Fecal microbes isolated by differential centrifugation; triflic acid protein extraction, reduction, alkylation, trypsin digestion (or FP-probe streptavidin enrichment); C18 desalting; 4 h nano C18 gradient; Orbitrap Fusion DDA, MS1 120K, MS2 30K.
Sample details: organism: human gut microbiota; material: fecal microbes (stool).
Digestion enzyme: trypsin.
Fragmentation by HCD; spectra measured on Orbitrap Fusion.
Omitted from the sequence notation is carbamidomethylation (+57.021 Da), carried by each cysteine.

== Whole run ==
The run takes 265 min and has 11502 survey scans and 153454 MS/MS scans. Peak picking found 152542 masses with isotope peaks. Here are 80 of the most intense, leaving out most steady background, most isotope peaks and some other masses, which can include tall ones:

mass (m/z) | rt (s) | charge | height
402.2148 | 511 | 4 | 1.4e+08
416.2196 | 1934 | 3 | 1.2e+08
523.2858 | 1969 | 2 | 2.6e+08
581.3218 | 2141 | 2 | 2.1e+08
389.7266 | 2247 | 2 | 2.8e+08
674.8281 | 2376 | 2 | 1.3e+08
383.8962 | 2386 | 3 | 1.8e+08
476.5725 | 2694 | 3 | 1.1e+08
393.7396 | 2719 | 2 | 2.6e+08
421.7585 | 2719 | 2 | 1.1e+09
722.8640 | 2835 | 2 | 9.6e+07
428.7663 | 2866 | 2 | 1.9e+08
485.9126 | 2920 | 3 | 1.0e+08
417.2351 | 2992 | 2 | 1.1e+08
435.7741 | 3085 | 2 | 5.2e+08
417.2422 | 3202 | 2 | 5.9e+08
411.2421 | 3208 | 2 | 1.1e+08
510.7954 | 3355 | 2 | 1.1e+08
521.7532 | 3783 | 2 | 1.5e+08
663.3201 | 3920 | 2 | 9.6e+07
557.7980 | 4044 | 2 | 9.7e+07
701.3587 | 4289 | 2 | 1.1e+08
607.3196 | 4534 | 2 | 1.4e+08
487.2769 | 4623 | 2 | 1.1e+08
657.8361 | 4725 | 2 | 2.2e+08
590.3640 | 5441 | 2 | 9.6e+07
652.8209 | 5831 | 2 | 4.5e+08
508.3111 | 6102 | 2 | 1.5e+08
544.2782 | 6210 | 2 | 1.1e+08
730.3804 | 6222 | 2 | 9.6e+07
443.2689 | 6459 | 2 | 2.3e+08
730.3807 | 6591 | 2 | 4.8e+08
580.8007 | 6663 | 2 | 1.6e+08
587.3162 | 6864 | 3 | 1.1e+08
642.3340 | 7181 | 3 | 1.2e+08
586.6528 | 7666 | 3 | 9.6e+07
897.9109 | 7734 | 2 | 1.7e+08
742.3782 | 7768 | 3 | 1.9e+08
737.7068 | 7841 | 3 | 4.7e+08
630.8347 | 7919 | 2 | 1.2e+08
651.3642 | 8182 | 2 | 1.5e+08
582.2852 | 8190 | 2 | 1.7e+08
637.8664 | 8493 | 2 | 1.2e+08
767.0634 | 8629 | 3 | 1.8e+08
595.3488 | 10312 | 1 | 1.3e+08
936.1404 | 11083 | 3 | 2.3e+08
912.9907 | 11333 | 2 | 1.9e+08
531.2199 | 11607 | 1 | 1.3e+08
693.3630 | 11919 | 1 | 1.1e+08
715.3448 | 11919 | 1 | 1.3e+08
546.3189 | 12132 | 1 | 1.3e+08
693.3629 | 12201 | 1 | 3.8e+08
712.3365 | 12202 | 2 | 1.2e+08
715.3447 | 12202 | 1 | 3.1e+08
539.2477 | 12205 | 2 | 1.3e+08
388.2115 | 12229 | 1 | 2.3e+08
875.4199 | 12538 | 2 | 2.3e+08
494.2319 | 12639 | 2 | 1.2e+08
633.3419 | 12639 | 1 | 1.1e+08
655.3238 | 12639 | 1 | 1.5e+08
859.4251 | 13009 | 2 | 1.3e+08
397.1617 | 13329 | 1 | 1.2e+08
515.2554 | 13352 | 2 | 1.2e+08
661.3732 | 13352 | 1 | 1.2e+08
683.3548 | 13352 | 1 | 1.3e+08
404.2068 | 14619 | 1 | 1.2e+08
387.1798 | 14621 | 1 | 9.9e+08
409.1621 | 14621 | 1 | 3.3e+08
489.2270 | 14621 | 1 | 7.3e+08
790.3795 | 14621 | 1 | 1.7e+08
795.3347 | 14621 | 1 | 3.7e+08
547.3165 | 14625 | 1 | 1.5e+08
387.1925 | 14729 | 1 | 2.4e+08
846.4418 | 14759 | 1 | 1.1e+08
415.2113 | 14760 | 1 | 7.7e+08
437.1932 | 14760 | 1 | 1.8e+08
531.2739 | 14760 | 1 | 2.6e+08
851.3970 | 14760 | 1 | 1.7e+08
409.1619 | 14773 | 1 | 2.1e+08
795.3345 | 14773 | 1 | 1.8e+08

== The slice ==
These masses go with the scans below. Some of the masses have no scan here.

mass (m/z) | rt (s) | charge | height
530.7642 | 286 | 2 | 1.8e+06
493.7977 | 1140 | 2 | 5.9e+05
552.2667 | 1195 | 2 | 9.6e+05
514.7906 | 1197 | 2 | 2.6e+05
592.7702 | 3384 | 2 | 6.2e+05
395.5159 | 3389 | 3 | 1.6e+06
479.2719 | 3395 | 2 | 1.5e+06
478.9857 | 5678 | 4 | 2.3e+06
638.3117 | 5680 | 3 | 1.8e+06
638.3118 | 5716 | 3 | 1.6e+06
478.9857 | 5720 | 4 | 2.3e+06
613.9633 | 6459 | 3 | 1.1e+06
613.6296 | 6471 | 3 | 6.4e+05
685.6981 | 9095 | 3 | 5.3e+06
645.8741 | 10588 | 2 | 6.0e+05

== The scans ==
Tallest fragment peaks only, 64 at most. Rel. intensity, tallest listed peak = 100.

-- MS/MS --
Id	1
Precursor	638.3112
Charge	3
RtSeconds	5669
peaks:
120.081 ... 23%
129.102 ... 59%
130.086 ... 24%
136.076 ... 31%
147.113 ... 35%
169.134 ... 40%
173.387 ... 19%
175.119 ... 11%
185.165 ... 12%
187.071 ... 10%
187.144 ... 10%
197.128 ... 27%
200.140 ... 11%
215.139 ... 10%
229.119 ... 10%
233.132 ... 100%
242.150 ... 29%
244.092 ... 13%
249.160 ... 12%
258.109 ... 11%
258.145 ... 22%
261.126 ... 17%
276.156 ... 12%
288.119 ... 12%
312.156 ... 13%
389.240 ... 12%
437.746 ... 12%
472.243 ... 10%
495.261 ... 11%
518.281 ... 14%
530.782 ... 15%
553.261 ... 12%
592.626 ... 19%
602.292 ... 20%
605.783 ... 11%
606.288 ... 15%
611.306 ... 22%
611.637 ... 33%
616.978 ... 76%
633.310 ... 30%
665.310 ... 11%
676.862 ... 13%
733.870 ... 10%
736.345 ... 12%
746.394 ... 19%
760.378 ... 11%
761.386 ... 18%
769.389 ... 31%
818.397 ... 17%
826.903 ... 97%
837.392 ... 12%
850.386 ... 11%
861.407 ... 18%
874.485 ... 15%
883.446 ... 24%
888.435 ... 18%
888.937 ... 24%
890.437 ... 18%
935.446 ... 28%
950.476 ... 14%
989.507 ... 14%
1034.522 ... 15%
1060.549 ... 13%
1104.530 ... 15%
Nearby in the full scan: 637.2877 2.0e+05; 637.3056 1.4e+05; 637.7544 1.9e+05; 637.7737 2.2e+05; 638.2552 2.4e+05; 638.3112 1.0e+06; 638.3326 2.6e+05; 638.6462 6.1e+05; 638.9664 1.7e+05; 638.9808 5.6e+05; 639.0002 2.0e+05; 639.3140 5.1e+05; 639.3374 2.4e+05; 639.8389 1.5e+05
Hits:
1. M(ox)IDADKYADKIDELEK: near certain, 99%
Interpreted peaks: a2 (233.132) | y14++ (826.903) | precursor-CH4SO+++ (616.978) | y1-H2O (129.102) | y1 (147.113) | imm. Y (136.076) | y13++ (769.389) | y5 (633.310) | b2-CH4SO (197.128) | y15++ (883.446) | y1-NH3 (130.086) | y2-H2O (258.145) | y6 (746.394) | b2 (261.126) | y14-NH3++ (818.397) | y9++ (530.782) | y7 (874.485) | y4 (518.281) | y8 (989.507) | b3-CH4SO (312.156) | y9 (1060.549) | y7++ (437.746) | y3 (389.240) | y2 (276.156) | y8++ (495.261) | y13-H2O++ (760.378) | int DKID (472.243) | y12++ (733.870) | int DA (187.071) | int ID (229.119)

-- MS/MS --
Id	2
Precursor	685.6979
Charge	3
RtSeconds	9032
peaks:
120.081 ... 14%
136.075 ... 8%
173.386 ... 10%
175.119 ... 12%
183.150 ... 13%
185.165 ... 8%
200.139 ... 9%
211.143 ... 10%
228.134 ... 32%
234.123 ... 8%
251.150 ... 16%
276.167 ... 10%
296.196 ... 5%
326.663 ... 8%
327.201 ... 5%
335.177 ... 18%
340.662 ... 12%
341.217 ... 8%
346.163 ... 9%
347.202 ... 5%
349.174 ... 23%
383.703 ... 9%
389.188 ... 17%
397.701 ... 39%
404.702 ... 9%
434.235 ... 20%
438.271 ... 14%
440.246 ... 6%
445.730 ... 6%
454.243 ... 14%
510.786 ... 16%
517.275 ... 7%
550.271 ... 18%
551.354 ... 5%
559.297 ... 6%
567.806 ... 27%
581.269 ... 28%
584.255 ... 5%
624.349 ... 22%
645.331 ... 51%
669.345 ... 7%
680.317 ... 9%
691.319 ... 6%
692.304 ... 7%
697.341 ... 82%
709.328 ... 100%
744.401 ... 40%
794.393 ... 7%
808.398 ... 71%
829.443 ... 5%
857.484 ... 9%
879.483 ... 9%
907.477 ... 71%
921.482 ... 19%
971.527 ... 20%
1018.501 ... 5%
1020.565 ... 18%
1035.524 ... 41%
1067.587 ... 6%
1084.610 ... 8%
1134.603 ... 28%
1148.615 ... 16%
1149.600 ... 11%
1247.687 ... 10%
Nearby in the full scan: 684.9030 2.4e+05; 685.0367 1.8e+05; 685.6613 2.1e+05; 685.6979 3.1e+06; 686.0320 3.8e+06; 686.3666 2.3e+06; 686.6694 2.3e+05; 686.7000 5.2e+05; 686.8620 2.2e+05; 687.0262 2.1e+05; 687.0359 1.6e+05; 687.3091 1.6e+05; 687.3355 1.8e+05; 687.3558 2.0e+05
Hits: unidentified

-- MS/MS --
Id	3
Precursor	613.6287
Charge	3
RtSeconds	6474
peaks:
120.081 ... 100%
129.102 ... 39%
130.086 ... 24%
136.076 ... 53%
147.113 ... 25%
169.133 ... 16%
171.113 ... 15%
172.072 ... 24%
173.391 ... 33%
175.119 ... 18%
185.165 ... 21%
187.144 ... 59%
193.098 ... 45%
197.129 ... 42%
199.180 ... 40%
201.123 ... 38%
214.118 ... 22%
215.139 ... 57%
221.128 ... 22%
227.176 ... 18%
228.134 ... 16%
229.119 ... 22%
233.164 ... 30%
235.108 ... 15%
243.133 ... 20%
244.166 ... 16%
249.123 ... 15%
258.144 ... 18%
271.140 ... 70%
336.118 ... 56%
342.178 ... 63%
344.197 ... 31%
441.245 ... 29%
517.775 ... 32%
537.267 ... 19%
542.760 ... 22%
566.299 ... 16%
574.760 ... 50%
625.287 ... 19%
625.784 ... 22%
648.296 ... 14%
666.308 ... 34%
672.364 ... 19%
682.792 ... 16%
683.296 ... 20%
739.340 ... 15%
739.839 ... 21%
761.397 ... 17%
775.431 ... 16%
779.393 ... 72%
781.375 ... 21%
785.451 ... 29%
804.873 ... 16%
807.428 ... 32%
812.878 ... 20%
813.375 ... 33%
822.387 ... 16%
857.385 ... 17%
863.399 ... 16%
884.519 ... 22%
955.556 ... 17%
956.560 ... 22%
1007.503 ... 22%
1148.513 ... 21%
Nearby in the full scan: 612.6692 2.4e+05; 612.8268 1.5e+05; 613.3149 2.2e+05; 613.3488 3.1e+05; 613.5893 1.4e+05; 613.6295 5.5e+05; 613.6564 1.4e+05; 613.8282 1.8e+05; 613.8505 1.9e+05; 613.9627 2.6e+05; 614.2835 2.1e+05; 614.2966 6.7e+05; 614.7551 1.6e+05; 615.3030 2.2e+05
Hits:
1. ITFLDTPGHEAFTSM(ox)R: near certain, 99%
Interpreted peaks: imm. F (120.081) | a2 (187.144) | b2 (215.139) | y10++ (574.760) | b2-H2O (197.129) | y14++ 13C (813.375) | b3-H2O (344.197) | y10-CH4SO++ (542.760) | y11++ 13C (625.784) | y13++ 13C (739.839) | y10 (1148.513) | y12++ 13C (683.296) | y14++ (812.878) | y11++ (625.287) | y1 (175.119) | y7 (857.385) | y12++ (682.792) | y15++ (863.399) | y13++ (739.340)

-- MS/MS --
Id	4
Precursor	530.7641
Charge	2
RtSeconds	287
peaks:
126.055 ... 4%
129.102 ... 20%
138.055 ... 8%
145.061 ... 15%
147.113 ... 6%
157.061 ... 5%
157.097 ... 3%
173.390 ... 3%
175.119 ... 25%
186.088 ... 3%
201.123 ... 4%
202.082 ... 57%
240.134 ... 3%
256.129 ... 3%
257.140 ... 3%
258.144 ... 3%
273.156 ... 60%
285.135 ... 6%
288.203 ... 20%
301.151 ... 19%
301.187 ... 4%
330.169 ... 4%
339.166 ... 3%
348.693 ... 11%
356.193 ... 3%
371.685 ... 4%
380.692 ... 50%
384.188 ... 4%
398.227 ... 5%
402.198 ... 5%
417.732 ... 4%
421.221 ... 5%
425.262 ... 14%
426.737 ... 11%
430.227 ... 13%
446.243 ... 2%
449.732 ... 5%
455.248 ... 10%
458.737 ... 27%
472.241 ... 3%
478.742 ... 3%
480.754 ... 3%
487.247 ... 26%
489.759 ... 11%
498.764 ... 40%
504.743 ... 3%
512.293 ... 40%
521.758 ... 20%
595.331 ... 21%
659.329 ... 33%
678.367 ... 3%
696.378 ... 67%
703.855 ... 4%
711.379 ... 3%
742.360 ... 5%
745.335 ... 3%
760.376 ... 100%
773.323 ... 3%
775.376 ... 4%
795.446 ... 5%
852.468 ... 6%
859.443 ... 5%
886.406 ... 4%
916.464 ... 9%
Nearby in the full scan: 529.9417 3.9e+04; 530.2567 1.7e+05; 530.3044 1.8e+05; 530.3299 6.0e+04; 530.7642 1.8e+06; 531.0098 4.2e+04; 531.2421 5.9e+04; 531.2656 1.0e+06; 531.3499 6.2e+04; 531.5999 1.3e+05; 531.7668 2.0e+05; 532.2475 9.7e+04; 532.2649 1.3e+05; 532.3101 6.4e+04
Hits:
1. SGGVTM(ox)SHLR: near certain, 99%
Interpreted peaks: y6 (760.376) | y6-CH4SO (696.378) | a4 (273.156) | b3 (202.082) | y6++ (380.692) | precursor-CH4SO++ (498.764) | y4 (512.293) | y5 (659.329) | y8++ (458.737) | y9++ (487.247) | y1 (175.119) | y5-CH4SO (595.331) | int GV-CO (129.102) | precursor-H2O++ (521.758) | y2 (288.203) | b4 (301.151) | b2 (145.061) | y3 (425.262) | y7++ (430.227) | y8-CH4SO++ (426.737) | y6-CH4SO++ (348.693) | y9-CH4SO++ (455.248) | y8 (916.464) | y8-CH4SO (852.468) | b5 (402.198) | y6-H2O (742.360) | y8-H2O++ (449.732) | y7-CH4SO++ (398.227) | y7-H2O++ (421.221) | y7 (859.443) | y7-CH4SO (795.446) | y6-H2O++ (371.685) | y5++ (330.169) | b5-H2O (384.188) | int VT (201.123) | b9 (886.406) | int GV (157.097) | b8 (773.323) | int GVT (258.144) | int GVT-H2O (240.134)

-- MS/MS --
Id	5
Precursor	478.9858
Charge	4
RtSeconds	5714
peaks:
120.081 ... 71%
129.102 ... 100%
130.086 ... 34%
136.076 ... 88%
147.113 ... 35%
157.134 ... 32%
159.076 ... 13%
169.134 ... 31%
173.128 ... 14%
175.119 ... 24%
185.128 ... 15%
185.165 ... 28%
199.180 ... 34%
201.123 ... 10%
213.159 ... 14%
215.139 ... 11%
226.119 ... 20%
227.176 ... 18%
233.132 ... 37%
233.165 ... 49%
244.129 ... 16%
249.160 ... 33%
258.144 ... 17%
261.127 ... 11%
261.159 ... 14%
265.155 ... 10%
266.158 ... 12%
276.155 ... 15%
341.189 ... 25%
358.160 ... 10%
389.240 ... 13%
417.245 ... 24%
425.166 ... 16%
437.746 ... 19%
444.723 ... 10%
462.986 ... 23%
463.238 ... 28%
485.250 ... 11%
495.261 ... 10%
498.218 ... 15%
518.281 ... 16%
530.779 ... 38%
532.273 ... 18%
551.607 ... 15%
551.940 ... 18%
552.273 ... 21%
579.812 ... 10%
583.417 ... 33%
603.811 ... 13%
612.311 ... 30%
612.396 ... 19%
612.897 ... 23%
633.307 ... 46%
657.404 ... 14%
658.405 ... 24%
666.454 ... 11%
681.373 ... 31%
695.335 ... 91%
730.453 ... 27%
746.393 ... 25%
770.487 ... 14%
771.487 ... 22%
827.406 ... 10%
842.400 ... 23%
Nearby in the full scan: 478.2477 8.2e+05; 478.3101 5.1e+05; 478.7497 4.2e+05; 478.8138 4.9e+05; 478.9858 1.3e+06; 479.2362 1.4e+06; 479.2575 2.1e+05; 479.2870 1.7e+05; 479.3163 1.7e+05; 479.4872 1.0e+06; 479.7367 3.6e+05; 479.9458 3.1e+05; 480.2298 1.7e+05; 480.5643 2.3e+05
Same neutral mass as scan 1, at another charge. The peaks in common include scan 1's y2, y3, y4, y5, y6, y7++, y8++ and y9++.
Hits:
1. M(ox)IDADKYADKIDELEK: near certain, 99%
Interpreted peaks: y1-H2O (129.102) | imm. Y (136.076) | y5 (633.307) | y9++ (530.779) | a2 (233.132) | y1 (147.113) | y1-NH3 (130.086) | y10++ (612.311) | precursor-CH4SO++++ 13C (463.238) | y6 (746.393) | precursor-CH4SO++++ (462.986) | y14+++ 13C2 (552.273) | y7++ (437.746) | y14+++ 13C (551.940) | y2-H2O (258.144) | y4 (518.281) | y14+++ (551.607) | b5-CH4SO (498.218) | y2 (276.155) | y3 (389.240) | b2 (261.127) | int IDE (358.160) | y8++ (495.261)

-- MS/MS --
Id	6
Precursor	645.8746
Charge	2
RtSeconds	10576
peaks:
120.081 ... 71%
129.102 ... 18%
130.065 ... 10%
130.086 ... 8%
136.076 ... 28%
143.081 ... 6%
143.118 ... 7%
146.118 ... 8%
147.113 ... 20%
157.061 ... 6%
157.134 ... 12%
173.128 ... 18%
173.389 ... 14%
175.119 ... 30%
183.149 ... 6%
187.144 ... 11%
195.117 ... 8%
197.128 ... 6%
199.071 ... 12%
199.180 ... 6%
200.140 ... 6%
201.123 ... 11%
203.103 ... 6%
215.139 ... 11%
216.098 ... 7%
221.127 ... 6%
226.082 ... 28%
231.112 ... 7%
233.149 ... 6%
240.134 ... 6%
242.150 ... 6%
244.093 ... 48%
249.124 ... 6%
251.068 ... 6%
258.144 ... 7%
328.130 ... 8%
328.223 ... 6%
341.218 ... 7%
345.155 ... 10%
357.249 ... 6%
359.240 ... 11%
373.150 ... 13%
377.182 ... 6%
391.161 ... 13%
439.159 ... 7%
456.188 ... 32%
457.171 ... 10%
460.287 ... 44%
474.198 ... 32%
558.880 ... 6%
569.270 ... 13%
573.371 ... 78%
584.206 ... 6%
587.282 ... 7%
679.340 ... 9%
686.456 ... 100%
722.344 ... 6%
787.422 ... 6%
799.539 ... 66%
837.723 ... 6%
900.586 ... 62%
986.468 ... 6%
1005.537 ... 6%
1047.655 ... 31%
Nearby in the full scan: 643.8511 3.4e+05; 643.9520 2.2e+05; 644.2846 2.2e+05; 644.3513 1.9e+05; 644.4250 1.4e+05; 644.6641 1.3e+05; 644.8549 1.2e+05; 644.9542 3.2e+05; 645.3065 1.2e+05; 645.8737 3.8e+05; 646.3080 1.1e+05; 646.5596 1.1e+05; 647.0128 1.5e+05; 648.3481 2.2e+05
Hits:
1. ENFTLLLTAIR: near certain, 99%
Interpreted peaks: y6 (686.456) | y5 (573.371) | imm. F (120.081) | y7 (799.539) | y8 (900.586) | b2 (244.093) | y4 (460.287) | b4-H2O (474.198) | y9 (1047.655) | y1 (175.119) | b2-H2O (226.082) | b3-H2O (373.150) | b3 (391.161) | y3 (359.240) | int TL-CO (187.144) | int TL (215.139) | b5-H2O (587.282) | int FT-H2O (231.112) | a2 (216.098) | int TL-H2O (197.128) | int TLL (328.223) | int FT-CO (221.127) | int FT (249.124)

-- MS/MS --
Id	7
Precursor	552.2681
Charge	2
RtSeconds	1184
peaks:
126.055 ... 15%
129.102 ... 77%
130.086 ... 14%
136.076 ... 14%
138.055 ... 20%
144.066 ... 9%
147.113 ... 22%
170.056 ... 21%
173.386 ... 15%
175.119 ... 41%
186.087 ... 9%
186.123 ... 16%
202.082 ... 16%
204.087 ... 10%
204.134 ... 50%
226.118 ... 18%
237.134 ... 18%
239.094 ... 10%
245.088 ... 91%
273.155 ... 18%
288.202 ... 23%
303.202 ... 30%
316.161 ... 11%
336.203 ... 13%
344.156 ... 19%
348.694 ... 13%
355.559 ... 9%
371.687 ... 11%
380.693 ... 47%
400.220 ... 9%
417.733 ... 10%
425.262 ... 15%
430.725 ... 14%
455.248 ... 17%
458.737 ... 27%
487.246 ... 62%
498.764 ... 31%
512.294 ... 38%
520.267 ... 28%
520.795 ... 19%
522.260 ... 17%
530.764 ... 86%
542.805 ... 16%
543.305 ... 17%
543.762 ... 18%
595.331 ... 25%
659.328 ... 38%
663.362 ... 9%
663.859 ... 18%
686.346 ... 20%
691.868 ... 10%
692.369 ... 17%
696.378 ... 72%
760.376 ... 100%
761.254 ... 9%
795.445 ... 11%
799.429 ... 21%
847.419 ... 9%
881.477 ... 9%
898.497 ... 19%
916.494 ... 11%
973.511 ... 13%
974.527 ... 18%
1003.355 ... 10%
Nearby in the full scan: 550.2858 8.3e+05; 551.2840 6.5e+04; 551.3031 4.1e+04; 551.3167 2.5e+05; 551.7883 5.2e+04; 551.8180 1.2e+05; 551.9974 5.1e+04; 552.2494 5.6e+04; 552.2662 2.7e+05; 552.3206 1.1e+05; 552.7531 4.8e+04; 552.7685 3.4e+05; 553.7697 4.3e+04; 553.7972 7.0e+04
Against scan 4, this peptide measures about 43.01 Da heavier. Shared peaks include scan 4's y2, y3, y4, y5, y6, y6++, y8++ and y9++. Moved by the same mass: that scan's b3 to 245.088, b4 to 344.156.
Hits:
1. (carb)-SGGVTM(ox)SHLR: very likely, 90%
Interpreted peaks: y6 (760.376) | b3 (245.088) | y6-CH4SO (696.378) | y9++ (487.246) | y6++ (380.693) | y1 (175.119) | y4 (512.294) | y5 (659.328) | precursor-CH4SO++ (520.267) | y8++ (458.737) | y5-CH4SO (595.331) | y2 (288.202) | b2-H2O (170.056) | b4 (344.156) | y9-CH4SO++ (455.248) | y3 (425.262) | y6-CH4SO++ (348.694) | y6-H2O++ (371.687) | a4 (316.161) | y7-CH4SO (795.445)

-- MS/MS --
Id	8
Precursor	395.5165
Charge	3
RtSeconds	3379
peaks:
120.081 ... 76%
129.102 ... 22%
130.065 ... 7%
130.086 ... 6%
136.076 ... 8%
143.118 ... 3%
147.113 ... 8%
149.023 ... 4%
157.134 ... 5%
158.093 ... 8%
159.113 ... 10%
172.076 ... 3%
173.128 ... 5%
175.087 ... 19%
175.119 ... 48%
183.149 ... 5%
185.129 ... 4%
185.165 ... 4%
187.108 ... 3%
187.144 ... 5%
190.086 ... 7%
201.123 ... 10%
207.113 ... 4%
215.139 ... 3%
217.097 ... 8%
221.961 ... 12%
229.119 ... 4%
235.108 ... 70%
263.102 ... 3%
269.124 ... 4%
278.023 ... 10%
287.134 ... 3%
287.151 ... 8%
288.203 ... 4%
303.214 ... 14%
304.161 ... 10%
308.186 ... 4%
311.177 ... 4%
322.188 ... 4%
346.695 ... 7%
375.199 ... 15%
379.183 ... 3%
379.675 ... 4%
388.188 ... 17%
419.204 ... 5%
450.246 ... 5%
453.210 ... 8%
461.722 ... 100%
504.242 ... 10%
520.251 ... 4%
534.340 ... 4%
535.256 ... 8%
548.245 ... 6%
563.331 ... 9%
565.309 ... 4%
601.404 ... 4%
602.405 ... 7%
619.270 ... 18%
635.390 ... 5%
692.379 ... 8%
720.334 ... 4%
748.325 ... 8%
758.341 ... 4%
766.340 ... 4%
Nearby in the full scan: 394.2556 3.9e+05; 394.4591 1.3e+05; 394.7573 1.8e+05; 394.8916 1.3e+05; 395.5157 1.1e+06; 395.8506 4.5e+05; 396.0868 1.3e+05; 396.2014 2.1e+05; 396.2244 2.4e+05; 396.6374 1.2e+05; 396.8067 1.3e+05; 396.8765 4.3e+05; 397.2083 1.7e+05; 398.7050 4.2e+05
Hits:
1. DFFRDEAER: near certain, 99%
Interpreted peaks: y7++ (461.722) | imm. F (120.081) | a2 (235.108) | y1 (175.119) | y5 (619.270) | y6++ (388.188) | y3 (375.199) | y2 (304.161) | y4 (504.242) | y7-NH3++ (453.210) | y8++ (535.256) | y1-NH3 (158.093) | int FRDE (548.245) | int FRD (419.204) | y6-NH3++ (379.675) | y6-NH3 (758.341) | b2 (263.102) | y2-NH3 (287.134) | y6-H2O++ (379.183)

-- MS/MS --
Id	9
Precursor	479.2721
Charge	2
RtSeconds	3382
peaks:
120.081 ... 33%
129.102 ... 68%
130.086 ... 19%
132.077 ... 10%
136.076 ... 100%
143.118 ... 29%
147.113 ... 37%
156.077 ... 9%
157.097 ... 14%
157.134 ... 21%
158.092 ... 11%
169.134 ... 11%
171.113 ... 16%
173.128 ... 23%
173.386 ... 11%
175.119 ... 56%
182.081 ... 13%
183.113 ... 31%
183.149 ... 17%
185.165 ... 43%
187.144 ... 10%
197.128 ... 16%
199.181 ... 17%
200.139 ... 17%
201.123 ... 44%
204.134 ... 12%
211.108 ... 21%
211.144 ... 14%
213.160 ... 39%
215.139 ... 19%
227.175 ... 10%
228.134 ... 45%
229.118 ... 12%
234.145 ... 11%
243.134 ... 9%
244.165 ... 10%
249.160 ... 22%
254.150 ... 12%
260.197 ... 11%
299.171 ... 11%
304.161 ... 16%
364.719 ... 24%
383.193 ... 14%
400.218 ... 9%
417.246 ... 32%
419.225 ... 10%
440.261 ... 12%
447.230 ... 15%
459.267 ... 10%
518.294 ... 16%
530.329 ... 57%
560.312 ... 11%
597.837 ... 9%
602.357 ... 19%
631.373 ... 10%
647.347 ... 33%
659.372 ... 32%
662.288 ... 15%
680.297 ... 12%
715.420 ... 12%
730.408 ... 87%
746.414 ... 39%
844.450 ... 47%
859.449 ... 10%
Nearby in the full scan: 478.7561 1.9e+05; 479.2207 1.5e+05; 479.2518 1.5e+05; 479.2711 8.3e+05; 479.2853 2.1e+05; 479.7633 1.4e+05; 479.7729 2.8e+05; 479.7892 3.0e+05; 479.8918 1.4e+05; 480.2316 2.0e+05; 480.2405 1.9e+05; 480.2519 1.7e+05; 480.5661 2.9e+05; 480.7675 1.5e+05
Hits:
1. LNAELIER: toss-up, 50%
2. LNAELLER: toss-up, 50%
Interpreted peaks, assuming the first: y6 (730.408) | y4 (530.329) | y1 (175.119) | y7 (844.450) | b2 (228.134) | y5 (659.372) | y3 (417.246) | b2-NH3 (211.108) | a2 (200.139) | y2 (304.161) | b3 (299.171) | y1-NH3 (158.092) | y3-NH3 (400.218)
Apparently also in the isolation window: VLVSLSAGGR/2 at m/z 479.79, with b2 (213.160) | y5 (447.230) | y6 (560.312) | y7 (647.347) | y8 (746.414)

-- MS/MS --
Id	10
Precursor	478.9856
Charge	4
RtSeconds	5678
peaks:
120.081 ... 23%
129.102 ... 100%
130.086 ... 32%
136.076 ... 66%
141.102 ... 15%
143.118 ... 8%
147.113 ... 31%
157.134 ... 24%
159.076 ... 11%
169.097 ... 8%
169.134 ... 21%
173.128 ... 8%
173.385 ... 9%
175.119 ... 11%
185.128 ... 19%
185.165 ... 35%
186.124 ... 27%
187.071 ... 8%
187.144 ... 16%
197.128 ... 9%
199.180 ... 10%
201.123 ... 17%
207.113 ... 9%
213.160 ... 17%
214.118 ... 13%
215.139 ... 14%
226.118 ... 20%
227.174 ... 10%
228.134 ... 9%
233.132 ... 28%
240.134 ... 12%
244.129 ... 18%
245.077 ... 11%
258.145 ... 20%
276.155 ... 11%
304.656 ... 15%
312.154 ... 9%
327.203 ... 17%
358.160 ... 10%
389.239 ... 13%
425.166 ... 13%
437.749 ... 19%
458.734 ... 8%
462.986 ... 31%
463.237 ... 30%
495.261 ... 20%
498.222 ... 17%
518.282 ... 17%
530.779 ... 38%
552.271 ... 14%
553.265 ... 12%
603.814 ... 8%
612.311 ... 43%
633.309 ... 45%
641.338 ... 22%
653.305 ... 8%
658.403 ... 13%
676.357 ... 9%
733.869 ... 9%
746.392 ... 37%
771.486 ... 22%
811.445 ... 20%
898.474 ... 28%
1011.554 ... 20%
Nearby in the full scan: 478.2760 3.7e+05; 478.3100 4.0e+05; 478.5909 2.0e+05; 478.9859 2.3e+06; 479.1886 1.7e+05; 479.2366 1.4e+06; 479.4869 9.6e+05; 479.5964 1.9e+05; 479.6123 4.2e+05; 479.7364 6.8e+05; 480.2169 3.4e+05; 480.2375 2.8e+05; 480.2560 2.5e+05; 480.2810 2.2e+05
Same precursor as scan 5. Recurring here: scan 5's y3, y4, y5, y6, y7++, y8++, y9++ and y10++.
Hits:
1. M(ox)IDADKYADKIDELEK: near certain, 99%
Interpreted peaks: y1-H2O (129.102) | imm. Y (136.076) | y5 (633.309) | y10++ (612.311) | y9++ (530.779) | y6 (746.392) | y1-NH3 (130.086) | y1 (147.113) | precursor-CH4SO++++ (462.986) | precursor-CH4SO++++ 13C (463.237) | a2 (233.132) | y8++ (495.261) | y2-H2O (258.145) | y7++ (437.749) | y4 (518.282) | b5-CH4SO (498.222) | y3 (389.239) | y2 (276.155) | int IDE (358.160) | y11++ (676.357) | b3-CH4SO (312.154) | b2-CH4SO (197.128) | y12++ (733.869)

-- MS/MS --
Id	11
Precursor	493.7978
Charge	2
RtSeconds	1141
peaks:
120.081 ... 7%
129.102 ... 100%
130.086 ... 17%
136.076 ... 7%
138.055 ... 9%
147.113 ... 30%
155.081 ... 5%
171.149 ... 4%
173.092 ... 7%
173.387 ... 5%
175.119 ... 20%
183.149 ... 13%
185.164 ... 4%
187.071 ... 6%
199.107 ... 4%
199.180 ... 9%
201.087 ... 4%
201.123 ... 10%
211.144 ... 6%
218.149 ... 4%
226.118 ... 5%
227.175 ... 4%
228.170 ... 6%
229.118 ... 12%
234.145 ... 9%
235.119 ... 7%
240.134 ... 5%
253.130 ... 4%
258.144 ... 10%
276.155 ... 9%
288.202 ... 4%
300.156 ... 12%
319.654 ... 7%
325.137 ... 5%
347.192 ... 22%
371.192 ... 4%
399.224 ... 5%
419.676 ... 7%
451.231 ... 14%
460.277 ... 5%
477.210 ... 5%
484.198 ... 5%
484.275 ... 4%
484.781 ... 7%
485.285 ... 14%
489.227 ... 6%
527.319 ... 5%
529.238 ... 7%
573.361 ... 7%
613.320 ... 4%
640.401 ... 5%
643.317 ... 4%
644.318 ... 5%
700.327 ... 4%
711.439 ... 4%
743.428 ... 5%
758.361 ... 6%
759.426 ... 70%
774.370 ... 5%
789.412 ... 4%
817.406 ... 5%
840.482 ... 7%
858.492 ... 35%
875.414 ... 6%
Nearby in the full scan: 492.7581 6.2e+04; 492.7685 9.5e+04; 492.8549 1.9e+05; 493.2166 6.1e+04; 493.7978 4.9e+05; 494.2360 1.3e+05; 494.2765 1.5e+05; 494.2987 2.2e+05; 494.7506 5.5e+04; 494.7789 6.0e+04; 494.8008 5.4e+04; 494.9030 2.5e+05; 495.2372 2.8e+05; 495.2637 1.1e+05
Hits:
1. KVGELIAEK: near certain, 99%
Interpreted peaks: y1-H2O (129.102) | y7 (759.426) | y8 (858.492) | y1 (147.113) | y3 (347.192) | y1-NH3 (130.086) | precursor-NH3++ (485.285) | int GEL (300.156) | y2-H2O (258.144) | y2 (276.155) | y5 (573.361) | b8 (840.482) | b2-NH3 (211.144) | b2 (228.170) | b6 (640.401) | int VGEL (399.224) | b5 (527.319) | y4 (460.277) | b7 (711.439) | b4-NH3++ (199.107)

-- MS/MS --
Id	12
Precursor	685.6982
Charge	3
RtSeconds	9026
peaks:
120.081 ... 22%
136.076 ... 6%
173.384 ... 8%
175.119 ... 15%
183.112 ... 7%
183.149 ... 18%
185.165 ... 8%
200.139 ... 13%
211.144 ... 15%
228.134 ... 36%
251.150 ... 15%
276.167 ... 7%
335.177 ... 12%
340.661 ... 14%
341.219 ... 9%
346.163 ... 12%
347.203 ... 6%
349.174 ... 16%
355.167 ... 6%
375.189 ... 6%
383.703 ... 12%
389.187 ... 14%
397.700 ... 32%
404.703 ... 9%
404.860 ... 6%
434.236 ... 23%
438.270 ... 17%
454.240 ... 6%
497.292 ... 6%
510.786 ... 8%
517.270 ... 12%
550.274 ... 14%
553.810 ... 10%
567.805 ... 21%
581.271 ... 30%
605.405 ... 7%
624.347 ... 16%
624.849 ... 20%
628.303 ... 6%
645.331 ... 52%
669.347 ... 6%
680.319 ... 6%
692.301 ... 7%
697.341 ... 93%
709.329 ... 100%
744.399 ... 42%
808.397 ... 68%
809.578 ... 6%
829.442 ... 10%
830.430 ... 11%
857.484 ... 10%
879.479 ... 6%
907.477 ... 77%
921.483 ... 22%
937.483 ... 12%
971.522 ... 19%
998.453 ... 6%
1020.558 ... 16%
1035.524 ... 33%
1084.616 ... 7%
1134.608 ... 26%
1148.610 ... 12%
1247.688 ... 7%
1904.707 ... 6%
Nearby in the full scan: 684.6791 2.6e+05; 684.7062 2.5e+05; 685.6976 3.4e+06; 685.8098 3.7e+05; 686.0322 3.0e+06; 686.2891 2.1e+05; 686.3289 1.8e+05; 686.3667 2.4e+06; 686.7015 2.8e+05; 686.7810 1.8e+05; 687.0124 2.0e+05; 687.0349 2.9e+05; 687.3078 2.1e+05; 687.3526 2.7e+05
Hits: unknown

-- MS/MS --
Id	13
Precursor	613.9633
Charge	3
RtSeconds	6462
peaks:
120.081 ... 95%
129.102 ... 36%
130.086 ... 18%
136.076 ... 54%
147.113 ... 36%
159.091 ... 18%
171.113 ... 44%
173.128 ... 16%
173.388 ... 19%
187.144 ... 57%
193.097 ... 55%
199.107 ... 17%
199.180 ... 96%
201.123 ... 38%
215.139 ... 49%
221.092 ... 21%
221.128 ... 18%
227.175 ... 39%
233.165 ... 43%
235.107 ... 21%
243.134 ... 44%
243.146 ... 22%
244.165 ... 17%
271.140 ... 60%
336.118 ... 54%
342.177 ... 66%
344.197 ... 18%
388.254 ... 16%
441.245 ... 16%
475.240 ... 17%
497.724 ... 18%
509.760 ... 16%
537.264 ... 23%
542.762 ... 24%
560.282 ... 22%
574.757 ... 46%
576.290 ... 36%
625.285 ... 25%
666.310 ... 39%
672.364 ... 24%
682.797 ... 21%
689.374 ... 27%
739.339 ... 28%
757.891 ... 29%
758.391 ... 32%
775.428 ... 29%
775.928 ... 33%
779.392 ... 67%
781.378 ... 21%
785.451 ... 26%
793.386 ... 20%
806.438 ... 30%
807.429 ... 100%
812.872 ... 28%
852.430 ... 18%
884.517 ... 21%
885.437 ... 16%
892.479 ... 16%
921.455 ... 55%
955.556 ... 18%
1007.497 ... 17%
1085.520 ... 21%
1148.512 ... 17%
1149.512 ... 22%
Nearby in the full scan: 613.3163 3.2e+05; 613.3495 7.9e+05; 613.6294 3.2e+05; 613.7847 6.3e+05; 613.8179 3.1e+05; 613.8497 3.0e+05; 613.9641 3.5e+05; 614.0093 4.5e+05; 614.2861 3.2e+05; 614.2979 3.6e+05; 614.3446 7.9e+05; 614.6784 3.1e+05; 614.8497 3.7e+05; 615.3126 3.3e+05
Hits:
1. ITFLDTPGHEAFTSM(ox)R as its M+1 isotope: likely, 80%
Interpreted peaks: imm. F (120.081) | a2 (187.144) | b2 (215.139) | y10++ (574.757) | y13++ (739.339) | y14++ (812.872) | y11++ (625.285) | y10-CH4SO++ (542.762) | y10 13C (1149.512) | y12++ (682.797) | y7-CH4SO (793.386) | b3-H2O (344.197) | y8++ (497.724) | y10 (1148.512)

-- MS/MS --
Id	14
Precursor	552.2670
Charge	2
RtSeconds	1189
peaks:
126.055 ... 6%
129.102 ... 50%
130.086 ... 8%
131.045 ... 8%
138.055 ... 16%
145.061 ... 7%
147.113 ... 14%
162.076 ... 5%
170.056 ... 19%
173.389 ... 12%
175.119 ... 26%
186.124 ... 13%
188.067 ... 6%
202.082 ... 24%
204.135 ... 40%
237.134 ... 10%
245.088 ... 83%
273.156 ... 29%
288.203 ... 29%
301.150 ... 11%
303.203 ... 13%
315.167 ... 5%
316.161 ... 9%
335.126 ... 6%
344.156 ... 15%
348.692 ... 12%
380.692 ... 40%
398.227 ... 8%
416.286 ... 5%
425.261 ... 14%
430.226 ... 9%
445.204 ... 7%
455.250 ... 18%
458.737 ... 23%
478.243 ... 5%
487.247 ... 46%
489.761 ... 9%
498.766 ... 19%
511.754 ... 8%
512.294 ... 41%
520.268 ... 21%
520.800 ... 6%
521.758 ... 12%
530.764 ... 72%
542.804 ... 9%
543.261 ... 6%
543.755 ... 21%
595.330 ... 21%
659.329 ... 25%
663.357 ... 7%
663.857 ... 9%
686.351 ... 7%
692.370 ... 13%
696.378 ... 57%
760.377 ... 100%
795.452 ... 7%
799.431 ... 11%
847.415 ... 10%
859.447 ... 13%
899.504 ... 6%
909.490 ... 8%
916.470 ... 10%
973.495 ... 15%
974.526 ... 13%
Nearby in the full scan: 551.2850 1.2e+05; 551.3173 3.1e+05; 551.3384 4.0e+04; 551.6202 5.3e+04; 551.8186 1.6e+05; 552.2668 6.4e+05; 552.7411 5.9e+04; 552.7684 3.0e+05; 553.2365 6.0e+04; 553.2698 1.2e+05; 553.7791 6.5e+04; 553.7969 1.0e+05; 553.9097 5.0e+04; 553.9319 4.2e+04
The same precursor as scan 7 and at about the same time. The peaks in common include scan 7's y2, y3, y4, y5, y6, y6++, y8++ and y9++.
Hits:
1. (carb)-SGGVTM(ox)SHLR: very likely, 90%
Interpreted peaks: y6 (760.377) | b3 (245.088) | y6-CH4SO (696.378) | y9++ (487.247) | y4 (512.294) | y6++ (380.692) | y2 (288.203) | y1 (175.119) | y5 (659.329) | y8++ (458.737) | precursor-CH4SO++ (520.268) | y5-CH4SO (595.330) | precursor-NH3++ (543.755) | b2-H2O (170.056) | y9-CH4SO++ (455.250) | b4 (344.156) | y9 (973.495) | y3 (425.261) | y7 (859.447) | y6-CH4SO++ (348.692) | y8 (916.470) | y7++ (430.226) | a4 (316.161) | y9-CH4SO (909.490) | b1 (131.045) | y7-CH4SO++ (398.227) | b5 (445.204) | y7-CH4SO (795.452) | b2 (188.067) | precursor-H2O++ (543.261) | int GGVT (315.167) | y9-H2O++ (478.243)

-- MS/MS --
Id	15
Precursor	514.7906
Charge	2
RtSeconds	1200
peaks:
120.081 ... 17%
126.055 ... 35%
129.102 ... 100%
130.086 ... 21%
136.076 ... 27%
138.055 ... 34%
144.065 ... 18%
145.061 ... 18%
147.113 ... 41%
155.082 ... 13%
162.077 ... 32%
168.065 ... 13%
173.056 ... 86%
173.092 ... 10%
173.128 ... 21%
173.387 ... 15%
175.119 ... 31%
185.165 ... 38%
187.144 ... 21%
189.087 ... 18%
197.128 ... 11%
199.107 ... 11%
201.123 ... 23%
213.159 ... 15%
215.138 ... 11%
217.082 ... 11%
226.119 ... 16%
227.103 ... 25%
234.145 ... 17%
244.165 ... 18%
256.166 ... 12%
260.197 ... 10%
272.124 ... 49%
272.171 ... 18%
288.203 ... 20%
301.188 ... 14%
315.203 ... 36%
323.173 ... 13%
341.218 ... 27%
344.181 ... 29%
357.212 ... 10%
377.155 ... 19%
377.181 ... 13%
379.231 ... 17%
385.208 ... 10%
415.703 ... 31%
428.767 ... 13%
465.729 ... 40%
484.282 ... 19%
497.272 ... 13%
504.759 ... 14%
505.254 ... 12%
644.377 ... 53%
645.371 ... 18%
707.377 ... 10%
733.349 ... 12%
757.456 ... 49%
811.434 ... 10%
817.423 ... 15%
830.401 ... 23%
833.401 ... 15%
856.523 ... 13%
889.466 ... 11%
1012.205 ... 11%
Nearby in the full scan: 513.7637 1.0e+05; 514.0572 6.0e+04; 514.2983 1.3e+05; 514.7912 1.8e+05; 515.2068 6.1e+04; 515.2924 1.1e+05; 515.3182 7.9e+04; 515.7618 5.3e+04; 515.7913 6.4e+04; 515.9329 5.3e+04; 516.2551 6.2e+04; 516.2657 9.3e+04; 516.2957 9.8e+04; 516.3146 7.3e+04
Hits:
1. (carb)-EVLSNKPAK: very likely, 90%
Interpreted peaks: y1-H2O (129.102) | b1 (173.056) | y6 (644.377) | y7 (757.456) | b2 (272.124) | y1 (147.113) | y3 (315.203) | y2-NH3 (201.123) | y1-NH3 (130.086) | a1 (145.061) | y7++ (379.231) | y8++ (428.767) | y8 (856.523) | b3 (385.208) | a3 (357.212) | b7 (811.434)

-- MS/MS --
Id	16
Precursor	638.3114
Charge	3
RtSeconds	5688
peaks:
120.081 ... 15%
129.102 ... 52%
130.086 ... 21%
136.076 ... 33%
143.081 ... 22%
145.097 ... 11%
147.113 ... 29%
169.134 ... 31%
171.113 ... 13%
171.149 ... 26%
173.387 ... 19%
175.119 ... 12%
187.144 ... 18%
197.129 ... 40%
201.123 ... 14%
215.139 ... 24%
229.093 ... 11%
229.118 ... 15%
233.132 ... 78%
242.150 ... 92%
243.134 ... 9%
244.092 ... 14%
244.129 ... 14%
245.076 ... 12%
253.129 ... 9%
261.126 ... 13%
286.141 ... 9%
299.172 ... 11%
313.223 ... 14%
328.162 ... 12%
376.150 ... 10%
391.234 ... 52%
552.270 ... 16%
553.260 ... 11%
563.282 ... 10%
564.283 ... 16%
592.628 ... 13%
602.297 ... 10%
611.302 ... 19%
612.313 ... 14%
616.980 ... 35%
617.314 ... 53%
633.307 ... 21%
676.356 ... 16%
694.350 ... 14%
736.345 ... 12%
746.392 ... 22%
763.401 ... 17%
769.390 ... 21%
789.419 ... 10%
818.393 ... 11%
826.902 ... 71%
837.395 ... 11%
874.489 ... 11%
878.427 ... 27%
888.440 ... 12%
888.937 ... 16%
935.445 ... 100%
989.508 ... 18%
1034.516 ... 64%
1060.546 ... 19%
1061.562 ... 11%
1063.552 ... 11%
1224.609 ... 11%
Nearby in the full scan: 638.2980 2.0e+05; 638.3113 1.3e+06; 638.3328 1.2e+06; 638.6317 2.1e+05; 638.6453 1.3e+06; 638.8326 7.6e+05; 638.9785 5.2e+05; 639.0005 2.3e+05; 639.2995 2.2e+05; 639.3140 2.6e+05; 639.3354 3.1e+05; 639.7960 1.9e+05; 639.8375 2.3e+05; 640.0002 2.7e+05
The same precursor as scan 1 and at about the same time. Recurring here: that scan's y1, y5, y6, y7, y8, y9, y13++ and y14++.
Hits:
1. M(ox)IDADKYADKIDELEK: near certain, 99%
Interpreted peaks: a2 (233.132) | y14++ (826.902) | precursor-CH4SO+++ 13C (617.314) | y1-H2O (129.102) | b2-CH4SO (197.129) | precursor-CH4SO+++ (616.980) | imm. Y (136.076) | y1 (147.113) | y6 (746.392) | y1-NH3 (130.086) | y5 (633.307) | y13++ (769.390) | y9 (1060.546) | y8 (989.508) | y11++ (676.356) | y10++ (612.313) | b2 (261.126) | y7 (874.489) | y14-NH3++ (818.393) | b3 (376.150)
Apparently also in the isolation window: AAVVGDTVGDPFK/2 at m/z 638.33, with b2 (143.081) | b3 (242.150) | y3 (391.234) | y5 (563.282) | y7 (763.401) | y8 (878.427) | y9 (935.445) | y10 (1034.516)

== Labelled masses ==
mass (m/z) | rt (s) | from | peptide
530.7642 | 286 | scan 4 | SGGVTM(ox)SHLR
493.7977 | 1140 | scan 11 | KVGELIAEK
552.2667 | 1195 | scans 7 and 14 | (carb)-SGGVTM(ox)SHLR
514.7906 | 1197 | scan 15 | (carb)-EVLSNKPAK
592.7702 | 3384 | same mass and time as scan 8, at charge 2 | DFFRDEAER
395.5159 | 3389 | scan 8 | DFFRDEAER
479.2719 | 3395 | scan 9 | LNAELIER (I or L uncertain)
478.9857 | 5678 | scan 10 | M(ox)IDADKYADKIDELEK
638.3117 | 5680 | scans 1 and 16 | M(ox)IDADKYADKIDELEK
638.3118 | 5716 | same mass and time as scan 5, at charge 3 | M(ox)IDADKYADKIDELEK
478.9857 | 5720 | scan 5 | M(ox)IDADKYADKIDELEK
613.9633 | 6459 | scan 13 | ITFLDTPGHEAFTSM(ox)R as its M+1 isotope (uncertain)
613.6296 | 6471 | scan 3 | ITFLDTPGHEAFTSM(ox)R
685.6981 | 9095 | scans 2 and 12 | unlabelled
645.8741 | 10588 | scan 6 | ENFTLLLTAIR